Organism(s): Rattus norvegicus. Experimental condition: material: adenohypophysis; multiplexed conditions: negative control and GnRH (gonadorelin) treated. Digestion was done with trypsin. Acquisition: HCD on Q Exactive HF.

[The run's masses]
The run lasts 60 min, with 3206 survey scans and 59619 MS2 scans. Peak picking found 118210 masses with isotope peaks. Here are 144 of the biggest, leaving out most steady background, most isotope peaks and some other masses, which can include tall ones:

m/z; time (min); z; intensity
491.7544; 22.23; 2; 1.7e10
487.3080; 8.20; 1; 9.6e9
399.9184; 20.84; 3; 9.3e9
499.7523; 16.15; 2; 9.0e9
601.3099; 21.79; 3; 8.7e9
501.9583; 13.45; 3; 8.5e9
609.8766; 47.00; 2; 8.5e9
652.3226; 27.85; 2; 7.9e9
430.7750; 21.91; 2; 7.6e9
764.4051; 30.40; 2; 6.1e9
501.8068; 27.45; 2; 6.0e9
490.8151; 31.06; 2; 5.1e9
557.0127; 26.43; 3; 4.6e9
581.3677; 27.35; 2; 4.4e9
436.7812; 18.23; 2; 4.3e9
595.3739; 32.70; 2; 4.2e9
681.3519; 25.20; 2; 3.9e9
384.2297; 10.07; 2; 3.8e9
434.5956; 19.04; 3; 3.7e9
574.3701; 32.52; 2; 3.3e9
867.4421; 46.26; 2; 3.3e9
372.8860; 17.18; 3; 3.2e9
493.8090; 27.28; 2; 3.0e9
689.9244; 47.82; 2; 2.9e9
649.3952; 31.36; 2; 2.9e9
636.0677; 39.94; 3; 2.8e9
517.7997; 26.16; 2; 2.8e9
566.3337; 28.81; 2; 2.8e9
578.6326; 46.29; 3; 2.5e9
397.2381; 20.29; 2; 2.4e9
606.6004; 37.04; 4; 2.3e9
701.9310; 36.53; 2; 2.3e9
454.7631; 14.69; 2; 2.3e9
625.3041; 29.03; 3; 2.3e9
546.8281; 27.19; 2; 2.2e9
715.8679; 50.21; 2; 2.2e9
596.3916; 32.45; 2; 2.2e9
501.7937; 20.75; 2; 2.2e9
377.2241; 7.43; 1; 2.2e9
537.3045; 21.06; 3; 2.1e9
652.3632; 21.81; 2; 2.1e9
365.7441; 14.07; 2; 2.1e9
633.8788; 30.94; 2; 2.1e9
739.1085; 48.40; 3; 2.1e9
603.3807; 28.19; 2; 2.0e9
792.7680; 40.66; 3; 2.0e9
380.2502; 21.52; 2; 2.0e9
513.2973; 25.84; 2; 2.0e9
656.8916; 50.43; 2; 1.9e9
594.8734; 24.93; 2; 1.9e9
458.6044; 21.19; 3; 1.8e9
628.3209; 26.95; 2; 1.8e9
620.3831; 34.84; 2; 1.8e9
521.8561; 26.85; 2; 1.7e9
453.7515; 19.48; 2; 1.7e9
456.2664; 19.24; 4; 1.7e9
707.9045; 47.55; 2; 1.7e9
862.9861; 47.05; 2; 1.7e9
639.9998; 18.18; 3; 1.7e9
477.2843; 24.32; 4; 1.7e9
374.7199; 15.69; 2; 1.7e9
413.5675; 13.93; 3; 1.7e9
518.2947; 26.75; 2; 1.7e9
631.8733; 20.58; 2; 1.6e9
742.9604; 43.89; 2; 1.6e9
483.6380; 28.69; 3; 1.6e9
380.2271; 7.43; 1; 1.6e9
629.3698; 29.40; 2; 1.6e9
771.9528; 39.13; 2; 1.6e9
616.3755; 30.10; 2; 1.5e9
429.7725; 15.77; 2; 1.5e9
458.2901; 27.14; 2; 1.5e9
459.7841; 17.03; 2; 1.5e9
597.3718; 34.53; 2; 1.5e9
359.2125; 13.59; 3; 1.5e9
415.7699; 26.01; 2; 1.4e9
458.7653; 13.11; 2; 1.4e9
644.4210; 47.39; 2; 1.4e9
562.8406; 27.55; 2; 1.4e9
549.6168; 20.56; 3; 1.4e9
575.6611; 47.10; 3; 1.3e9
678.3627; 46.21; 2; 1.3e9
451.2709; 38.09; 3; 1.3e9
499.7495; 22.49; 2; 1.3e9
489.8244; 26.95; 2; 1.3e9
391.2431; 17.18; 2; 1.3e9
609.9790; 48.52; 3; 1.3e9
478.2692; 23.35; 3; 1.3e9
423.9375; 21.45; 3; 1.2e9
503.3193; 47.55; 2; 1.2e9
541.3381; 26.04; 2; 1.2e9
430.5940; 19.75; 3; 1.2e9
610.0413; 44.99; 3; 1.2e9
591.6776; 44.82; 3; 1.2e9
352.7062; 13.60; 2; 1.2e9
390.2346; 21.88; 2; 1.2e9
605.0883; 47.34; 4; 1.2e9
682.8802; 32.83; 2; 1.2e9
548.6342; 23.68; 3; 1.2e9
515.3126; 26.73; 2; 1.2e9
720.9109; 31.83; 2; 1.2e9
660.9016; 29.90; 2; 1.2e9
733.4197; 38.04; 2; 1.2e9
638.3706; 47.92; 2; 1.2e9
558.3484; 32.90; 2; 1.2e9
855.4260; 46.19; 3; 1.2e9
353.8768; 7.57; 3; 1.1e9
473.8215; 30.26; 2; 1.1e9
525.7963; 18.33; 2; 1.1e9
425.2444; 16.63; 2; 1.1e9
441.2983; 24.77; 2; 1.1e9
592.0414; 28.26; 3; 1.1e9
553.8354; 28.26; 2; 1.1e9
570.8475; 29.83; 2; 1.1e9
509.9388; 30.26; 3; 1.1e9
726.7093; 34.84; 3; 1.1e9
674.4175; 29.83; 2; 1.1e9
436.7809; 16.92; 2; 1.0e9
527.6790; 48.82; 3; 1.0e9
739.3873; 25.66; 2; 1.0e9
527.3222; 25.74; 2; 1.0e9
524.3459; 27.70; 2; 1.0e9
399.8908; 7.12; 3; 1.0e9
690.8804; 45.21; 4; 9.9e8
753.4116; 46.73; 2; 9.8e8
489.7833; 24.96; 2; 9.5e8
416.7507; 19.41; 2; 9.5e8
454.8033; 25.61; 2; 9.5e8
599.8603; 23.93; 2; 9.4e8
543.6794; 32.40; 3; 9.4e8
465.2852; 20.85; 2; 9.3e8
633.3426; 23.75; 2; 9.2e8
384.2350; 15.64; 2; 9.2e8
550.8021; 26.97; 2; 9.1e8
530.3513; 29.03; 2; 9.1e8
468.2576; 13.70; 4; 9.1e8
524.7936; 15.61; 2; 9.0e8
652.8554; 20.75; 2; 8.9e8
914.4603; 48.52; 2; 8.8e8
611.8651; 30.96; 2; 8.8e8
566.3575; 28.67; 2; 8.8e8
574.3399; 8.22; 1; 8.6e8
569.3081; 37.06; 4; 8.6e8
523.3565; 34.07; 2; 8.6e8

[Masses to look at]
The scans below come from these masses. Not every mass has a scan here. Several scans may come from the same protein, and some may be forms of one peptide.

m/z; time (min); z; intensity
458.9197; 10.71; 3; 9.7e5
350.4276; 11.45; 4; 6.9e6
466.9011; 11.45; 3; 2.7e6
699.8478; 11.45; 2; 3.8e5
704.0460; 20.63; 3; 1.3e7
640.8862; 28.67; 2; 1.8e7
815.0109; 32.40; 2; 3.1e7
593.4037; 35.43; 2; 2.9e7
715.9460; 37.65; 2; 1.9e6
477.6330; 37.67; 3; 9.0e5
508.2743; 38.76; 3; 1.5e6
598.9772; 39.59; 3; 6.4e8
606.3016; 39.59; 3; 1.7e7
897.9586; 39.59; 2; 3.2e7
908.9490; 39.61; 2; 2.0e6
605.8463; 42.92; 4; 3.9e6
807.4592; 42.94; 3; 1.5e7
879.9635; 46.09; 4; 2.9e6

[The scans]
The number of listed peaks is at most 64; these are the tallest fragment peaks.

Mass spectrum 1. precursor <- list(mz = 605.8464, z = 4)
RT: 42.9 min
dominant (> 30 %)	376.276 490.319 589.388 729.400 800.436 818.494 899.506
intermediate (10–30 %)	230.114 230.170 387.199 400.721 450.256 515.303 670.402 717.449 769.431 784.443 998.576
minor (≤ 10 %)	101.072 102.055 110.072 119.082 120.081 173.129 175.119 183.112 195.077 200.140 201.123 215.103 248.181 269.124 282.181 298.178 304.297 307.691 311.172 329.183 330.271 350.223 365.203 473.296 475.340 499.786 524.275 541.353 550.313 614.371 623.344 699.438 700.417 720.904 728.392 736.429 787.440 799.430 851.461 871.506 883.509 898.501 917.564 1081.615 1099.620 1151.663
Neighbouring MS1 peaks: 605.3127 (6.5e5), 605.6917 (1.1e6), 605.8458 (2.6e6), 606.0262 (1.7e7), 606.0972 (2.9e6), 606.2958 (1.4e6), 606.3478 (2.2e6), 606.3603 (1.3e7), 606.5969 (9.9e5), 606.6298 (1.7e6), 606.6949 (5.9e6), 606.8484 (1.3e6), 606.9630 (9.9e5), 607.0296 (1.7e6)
Candidates, best first:
- [TMT6plex]-TPLENVPGNLSPIK[TMT6plex]DPDR (prob. 90%)
Peak annotations:
imm. E	102.055
y1	175.119
cleaved tag	230.170
y3	387.199
b3	541.353
b4	670.402
y11(2+)	720.904
y12(2+)	769.431
b5	784.443
b6	883.509

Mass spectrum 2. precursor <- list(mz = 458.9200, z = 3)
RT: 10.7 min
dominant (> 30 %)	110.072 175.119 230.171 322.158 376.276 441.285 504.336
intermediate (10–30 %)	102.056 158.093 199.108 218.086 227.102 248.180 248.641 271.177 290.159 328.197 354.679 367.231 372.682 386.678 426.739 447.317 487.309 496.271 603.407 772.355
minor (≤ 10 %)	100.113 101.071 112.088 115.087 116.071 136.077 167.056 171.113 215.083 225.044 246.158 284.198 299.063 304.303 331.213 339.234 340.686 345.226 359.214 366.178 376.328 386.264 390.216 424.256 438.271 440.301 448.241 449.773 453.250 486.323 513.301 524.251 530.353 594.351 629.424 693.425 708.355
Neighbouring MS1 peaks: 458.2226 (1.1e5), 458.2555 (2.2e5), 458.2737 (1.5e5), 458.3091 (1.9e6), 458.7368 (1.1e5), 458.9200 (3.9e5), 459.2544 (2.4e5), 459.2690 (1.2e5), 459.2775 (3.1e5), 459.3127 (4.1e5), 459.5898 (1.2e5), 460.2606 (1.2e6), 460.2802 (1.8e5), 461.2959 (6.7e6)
Candidates, best first:
- [TMT6plex]-HEM[Oxidation]EVQK[TMT6plex] (prob. 99%)
Peak annotations:
imm. Q	101.071
imm. E	102.056
imm. H	110.072
cleaved tag	230.171
b2(2+)	248.641
b3(2+)	322.158
a1	339.234
b1	367.231
y1	376.276
b4(2+)	386.678
prec-NH3(3+)	453.250
y2-H2O	486.323
y2-NH3	487.309
b2	496.271
y2	504.336
y3	603.407
b4-CH4SO	708.355
b4	772.355

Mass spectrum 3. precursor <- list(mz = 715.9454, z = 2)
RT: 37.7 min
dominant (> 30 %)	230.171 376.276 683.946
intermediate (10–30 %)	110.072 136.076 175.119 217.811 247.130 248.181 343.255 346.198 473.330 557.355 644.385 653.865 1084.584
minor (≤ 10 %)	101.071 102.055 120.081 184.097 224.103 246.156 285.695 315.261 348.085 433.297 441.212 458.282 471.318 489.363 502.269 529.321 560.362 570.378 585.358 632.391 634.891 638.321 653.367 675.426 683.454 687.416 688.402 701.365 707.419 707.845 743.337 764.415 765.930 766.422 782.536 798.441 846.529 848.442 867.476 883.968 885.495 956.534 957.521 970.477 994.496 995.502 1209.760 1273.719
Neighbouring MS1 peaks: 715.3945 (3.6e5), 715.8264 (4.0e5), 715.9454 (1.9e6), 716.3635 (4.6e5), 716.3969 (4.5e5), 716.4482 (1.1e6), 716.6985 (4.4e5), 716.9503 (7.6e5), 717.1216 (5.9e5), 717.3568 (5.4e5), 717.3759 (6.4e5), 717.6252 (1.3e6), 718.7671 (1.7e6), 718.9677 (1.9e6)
Candidates, best first:
- [TMT6plex]-IQNPM[Oxidation]ILK[TMT6plex] (prob. 98%)
Peak annotations:
imm. Q	101.071
cleaved tag	230.171
a1	315.261
b1	343.255
y1	376.276
b2	471.318
y2	489.363
a3	557.355
b3	585.358
prec-CH4SO(2+)	683.946
y5-CH4SO	782.536
y5	846.529

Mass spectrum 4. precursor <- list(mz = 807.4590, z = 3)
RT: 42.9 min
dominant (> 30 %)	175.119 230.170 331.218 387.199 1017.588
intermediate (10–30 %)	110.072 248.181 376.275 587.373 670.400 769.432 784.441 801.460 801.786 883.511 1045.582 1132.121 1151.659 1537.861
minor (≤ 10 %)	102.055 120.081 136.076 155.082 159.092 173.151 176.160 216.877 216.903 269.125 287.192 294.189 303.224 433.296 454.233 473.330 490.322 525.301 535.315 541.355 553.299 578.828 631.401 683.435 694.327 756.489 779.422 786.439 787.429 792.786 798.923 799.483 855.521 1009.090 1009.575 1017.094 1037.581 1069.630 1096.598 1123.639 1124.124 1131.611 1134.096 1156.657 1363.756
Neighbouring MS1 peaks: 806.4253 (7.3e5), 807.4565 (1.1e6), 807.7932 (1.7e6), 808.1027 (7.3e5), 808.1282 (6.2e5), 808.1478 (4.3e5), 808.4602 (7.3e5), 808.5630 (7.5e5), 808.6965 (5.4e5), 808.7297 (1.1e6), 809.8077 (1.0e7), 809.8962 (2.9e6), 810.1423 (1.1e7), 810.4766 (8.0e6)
Same neutral mass as scan 1, in a different charge state and at about the same time. Shared peaks include scan 1's b3, b4, b5, b6, y1, y3 and y12(2+).
Candidates, best first:
- [TMT6plex]-TPLENVPGNLSPIK[TMT6plex]DPDR (prob. 99%)
Peak annotations:
imm. E	102.055
int. PG	155.082
y1	175.119
cleaved tag	230.170
int. PGN	269.125
a1	303.224
b1	331.218
y3	387.199
int. PLEN	454.233
y7(2+)	535.315
b3	541.355
int. PLENV	553.299
y8(2+)	578.828
b4	670.400
int. PIK[TMT6plex]D	683.435
y12(2+)	769.432
b5	784.441
prec-H2O(3+)	801.460
prec-NH3(3+)	801.786
a6	855.521
b6	883.511
b15(2+)	1017.588
b8	1037.581
y17(2+)	1045.582
y7	1069.630
b17(2+)	1123.639
y8	1156.657
y12	1537.861

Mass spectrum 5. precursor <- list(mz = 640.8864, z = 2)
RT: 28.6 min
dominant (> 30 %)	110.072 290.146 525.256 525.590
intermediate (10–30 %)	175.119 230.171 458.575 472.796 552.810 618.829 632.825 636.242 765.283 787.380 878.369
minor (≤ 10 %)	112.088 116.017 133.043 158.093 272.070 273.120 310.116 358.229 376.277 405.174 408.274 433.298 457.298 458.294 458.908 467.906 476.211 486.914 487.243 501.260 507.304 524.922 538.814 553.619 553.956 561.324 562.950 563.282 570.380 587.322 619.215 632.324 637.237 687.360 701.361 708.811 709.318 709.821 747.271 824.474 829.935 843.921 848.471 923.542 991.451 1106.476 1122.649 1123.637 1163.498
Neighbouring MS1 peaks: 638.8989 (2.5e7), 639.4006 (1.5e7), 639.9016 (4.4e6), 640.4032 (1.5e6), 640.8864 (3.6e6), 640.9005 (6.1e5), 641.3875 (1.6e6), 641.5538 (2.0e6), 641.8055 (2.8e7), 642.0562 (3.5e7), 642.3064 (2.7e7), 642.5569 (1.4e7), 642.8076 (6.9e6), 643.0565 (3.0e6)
Candidates, best first:
- [TMT6plex]-QVLYDGK[TMT6plex] (prob. 90%)
Peak annotations:
cleaved tag	230.171
b1	358.229
y1	376.277
y2	433.298
b2	457.298
b3	570.380
y5	824.474
b5	848.471
y6	923.542

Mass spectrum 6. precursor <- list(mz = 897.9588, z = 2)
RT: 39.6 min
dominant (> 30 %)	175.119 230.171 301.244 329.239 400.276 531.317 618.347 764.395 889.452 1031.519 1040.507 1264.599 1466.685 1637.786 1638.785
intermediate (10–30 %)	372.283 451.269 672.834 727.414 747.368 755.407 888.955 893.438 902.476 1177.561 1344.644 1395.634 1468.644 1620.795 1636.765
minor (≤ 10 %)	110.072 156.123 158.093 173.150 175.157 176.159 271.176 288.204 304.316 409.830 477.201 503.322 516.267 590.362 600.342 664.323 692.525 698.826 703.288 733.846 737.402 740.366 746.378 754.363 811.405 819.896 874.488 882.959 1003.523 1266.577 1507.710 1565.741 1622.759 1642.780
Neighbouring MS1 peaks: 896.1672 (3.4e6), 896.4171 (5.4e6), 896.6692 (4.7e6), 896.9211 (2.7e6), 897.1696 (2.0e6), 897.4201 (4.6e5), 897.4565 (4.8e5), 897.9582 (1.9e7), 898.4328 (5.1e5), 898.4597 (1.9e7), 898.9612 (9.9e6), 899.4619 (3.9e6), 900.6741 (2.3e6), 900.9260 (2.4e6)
Candidates, best first:
- [TMT6plex]-VAMSHFEPSEYIR (prob. 99%)
Peak annotations:
imm. H	110.072
y1-NH3	158.093
y1	175.119
cleaved tag	230.171
y2-NH3	271.176
y2	288.204
a1	301.244
b1	329.239
a2	372.283
b2	400.276
y3	451.269
int. PSEY	477.201
a3	503.322
b7(2+)	516.267
b3	531.317
b4-H2O	600.342
b4	618.347
b10(2+)	672.834
a5	727.414
y12(2+)	733.846
b5-H2O	737.402
y6-H2O	746.378
y6-NH3	747.368
b11(2+)	754.363
b5	755.407
y6	764.395
a6	874.488
prec-H2O(2+)	888.955
prec-NH3(2+)	889.452
y7	893.438
b6	902.476
a7	1003.523
b7	1031.519
y8	1040.507
y9	1177.561
y10	1264.599
b10	1344.644
y11	1395.634
y12	1466.685
b11	1507.710
b12	1620.795

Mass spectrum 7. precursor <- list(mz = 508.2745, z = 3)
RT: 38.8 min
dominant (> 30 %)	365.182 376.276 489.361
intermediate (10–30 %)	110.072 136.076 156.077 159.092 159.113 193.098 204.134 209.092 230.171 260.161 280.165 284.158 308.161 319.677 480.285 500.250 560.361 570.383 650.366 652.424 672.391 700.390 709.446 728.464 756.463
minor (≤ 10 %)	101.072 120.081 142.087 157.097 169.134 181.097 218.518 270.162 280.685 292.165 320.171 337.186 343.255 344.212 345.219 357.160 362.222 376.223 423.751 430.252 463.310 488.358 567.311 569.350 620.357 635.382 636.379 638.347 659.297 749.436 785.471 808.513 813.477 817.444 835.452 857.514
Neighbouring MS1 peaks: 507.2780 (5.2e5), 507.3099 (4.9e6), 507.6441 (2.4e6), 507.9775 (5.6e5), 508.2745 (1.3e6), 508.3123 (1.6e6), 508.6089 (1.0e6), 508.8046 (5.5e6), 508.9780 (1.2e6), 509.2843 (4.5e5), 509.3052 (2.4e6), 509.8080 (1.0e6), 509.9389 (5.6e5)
Candidates, best first:
- [TMT6plex]-EAHAILPMQFH (prob. 45%)
Peak annotations:
imm. Q	101.072
imm. H	110.072
imm. F	120.081
y1	156.077
cleaved tag	230.171
b3(2+)	284.158
b4(2+)	319.677
b5(2+)	376.223
b6-H2O(2+)	423.751
b2	430.252
b3	567.311
b4	638.347
y5	659.297

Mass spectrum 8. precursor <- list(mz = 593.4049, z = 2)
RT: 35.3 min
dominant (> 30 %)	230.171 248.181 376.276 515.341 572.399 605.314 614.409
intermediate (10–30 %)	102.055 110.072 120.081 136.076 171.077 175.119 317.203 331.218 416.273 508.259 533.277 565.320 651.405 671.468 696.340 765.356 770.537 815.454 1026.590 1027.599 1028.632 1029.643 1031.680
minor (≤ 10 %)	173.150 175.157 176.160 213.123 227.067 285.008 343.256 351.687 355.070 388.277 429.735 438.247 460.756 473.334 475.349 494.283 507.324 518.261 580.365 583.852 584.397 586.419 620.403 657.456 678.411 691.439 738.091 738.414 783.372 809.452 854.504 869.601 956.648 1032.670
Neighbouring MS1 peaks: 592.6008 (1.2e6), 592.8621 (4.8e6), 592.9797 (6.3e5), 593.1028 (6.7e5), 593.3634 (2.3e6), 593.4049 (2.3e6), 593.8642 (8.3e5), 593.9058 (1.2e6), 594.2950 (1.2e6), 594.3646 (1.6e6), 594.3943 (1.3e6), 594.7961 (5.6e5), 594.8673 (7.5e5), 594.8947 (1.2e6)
Candidates, best first:
- [TMT6plex]-SVVVPVK[TMT6plex] (prob. 99%)
Peak annotations:
cleaved tag	230.171
b1	317.203
y1	376.276
a2	388.277
b2	416.273
y2	475.349
b3	515.341
y3	572.399
prec-H2O(2+)	584.397
b4	614.409
y4	671.468
y5	770.537
y6	869.601

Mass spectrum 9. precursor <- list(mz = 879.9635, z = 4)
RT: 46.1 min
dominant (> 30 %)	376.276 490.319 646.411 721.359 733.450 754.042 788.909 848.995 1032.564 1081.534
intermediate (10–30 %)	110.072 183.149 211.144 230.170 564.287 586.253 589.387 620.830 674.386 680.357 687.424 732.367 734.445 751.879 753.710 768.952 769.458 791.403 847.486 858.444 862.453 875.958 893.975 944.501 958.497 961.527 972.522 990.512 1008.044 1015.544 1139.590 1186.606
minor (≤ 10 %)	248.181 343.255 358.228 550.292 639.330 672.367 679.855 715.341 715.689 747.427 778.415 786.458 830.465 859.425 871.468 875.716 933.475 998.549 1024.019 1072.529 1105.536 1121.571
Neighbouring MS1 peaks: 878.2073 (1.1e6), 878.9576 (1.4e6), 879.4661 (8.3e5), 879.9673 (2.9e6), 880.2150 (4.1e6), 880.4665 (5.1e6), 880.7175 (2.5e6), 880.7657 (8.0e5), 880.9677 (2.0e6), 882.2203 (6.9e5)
Candidates, best first:
- [TMT6plex]-GAPGYSLDQAHHLPIEMDPLIANNSGVNK[TMT6plex] (prob. 99%)
Peak annotations:
imm. H	110.072
int. LP-CO	183.149
int. LP	211.144
cleaved tag	230.170
b2	358.228
y1	376.276
y2	490.319
int. PIEMD	586.253
y3	589.387
b16(3+)	639.330
y4	646.411
b18(3+)	721.359
b12(2+)	732.367
b19(3+)	753.710
b19(3+) iso1	754.042
b13(2+)	788.909
b20(3+)	791.403
y6-NH3	830.465
y6	847.486
prec-NH3(4+)	875.716
b15(2+)	893.975
y7-NH3	944.501
b16(2+)	958.497
y7	961.527
b8	990.512
y8-NH3	1015.544
b17(2+)	1024.019
y8	1032.564
b18-H2O(2+)	1072.529
b18(2+)	1081.534
b20(2+)	1186.606

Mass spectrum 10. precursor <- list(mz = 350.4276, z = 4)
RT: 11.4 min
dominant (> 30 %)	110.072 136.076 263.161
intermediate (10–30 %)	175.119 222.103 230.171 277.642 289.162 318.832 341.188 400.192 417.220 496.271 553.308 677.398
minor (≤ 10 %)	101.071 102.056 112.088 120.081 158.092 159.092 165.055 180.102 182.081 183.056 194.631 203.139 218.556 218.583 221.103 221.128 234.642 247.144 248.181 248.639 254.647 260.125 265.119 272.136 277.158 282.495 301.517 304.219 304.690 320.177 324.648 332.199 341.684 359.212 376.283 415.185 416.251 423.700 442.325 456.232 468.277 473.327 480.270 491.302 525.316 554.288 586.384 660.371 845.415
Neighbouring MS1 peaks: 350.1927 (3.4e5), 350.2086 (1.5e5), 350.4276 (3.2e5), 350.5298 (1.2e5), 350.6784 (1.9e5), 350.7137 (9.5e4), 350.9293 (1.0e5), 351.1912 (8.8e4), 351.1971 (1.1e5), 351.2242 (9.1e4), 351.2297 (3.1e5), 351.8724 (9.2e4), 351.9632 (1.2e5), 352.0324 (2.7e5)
Candidates, best first:
- [TMT6plex]-WHYEHQNR (prob. 99%)
Peak annotations:
imm. Q	101.071
imm. E	102.056
imm. H	110.072
imm. R-NH3	112.088
imm. Y	136.076
y1-NH3	158.092
imm. W	159.092
y1	175.119
cleaved tag	230.171
y2-NH3	272.136
b2(2+)	277.158
y4(2+)	277.642
y2	289.162
y3-NH3	400.192
y6-NH3(2+)	415.185
b1	416.251
y3	417.220
y6(2+)	423.700
a2	525.316
b2	553.308
b4	845.415

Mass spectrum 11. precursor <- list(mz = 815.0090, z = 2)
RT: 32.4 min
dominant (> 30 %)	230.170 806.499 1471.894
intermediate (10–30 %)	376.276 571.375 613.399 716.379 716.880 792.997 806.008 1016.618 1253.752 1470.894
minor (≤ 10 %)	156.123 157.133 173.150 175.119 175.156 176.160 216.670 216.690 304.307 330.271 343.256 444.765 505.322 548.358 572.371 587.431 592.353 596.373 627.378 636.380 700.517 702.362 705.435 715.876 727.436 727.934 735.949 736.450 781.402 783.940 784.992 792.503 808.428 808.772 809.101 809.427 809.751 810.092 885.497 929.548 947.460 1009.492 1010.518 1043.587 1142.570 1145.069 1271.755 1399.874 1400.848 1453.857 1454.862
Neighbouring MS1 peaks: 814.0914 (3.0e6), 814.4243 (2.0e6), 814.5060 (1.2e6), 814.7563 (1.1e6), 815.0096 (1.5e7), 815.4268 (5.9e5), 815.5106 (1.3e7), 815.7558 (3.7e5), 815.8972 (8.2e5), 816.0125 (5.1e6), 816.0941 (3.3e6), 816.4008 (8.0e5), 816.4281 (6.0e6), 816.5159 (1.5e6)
Candidates, best first:
- [TMT6plex]-LNRPLTLSEK[TMT6plex] (prob. 99%)
Peak annotations:
cleaved tag	230.170
b1	343.256
y1	376.276
y2	505.322
y3	592.353
b3-NH3	596.373
b3	613.399
b9(2+)	627.378
y4	705.435
prec-H2O(2+)	806.008
prec-NH3(2+)	806.499
y7	1016.618
b9	1253.752

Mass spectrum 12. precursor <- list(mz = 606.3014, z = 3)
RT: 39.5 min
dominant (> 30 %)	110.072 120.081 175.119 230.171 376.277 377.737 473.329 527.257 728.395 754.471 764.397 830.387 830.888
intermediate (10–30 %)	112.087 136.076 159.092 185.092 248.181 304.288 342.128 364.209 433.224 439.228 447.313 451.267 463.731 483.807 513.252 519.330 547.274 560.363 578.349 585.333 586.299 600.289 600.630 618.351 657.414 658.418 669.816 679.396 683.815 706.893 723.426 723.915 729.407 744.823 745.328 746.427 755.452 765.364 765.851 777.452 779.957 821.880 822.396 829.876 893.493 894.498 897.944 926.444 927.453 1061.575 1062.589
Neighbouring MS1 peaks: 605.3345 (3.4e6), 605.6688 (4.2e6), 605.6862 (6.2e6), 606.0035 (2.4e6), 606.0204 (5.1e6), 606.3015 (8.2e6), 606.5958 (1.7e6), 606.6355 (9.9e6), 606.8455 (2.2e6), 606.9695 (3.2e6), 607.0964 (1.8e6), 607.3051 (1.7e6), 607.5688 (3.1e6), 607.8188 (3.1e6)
Against scan 6, this peptide measures about 21.98 Da heavier. The peaks in common include that scan's b4, y1, y3 and y6. Moved by the same mass, divided by the ion's charge: scan 6's b7(2+) to 527.257, b10(2+) to 683.815, b11(2+) to 765.364, y12(2+) to 744.823.
Candidates, best first:
- [TMT6plex]-VAMSHFEPSEYIR with a sodium ion in place of a proton (+21.982 Da) (unlocalised) (prob. 90%)
Peak annotations:
imm. H	110.072
imm. R-NH3	112.087
imm. F	120.081
imm. Y	136.076
y1	175.119
cleaved tag	230.171
y3	451.267
b7(2+)	527.257
prec-H2O(3+)	600.289
prec-NH3(3+)	600.630
b4	618.351
b10(2+)	683.815
y12(2+)	744.823
y12(2+) iso1	745.328
y6	764.397
b11(2+)	765.364
b12(2+)	821.880

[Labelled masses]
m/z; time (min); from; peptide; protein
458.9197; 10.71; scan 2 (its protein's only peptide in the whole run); [TMT6plex]-HEM[Oxidation]EVQK[TMT6plex]; Nbn (rests on one peptide)
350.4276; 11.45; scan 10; [TMT6plex]-WHYEHQNR; Nbea
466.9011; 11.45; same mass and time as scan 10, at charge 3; [TMT6plex]-WHYEHQNR; Nbea
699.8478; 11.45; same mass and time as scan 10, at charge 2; [TMT6plex]-WHYEHQNR; Nbea
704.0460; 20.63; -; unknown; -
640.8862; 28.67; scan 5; [TMT6plex]-QVLYDGK[TMT6plex]; Nbea
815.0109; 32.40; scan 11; [TMT6plex]-LNRPLTLSEK[TMT6plex]; Aco2
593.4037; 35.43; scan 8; [TMT6plex]-SVVVPVK[TMT6plex]; Nbea
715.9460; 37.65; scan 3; [TMT6plex]-IQNPM[Oxidation]ILK[TMT6plex]; Nbea
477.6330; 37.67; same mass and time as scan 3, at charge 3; [TMT6plex]-IQNPM[Oxidation]ILK[TMT6plex]; Nbea
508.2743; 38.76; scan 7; [TMT6plex]-EAHAILPMQFH (only a guess); Nbea, if the peptide is right
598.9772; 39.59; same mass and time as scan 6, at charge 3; [TMT6plex]-VAMSHFEPSEYIR; Aco2
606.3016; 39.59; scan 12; [TMT6plex]-VAMSHFEPSEYIR + a sodium ion in place of a proton (+21.982 Da) (site open); Aco2
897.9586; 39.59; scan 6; [TMT6plex]-VAMSHFEPSEYIR; Aco2
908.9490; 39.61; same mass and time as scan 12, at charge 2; [TMT6plex]-VAMSHFEPSEYIR with a sodium ion in place of a proton (+21.982 Da); the site is not settled; Aco2
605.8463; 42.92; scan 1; [TMT6plex]-TPLENVPGNLSPIK[TMT6plex]DPDR; Nbea
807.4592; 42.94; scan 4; [TMT6plex]-TPLENVPGNLSPIK[TMT6plex]DPDR; Nbea
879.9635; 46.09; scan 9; [TMT6plex]-GAPGYSLDQAHHLPIEMDPLIANNSGVNK[TMT6plex]; Nbea

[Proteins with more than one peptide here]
- Scans 1, 3, 4, 5, 8, 9 and 10: 6 peptides of Neurobeachin (Nbea, A0A8I6AP41). These scans cover residues 424-430, 831-838, 1508-1525, 1779-1785, 2647-2675 and 2948-2955 of its 2956 residues. Scan 7 may belong here too.
- Scans 6, 11 and 12: 2 peptides of Aconitate hydratase, mitochondrial (Aco2, Q9ER34). These scans cover residues 32-44 and 59-68 of its 780 residues.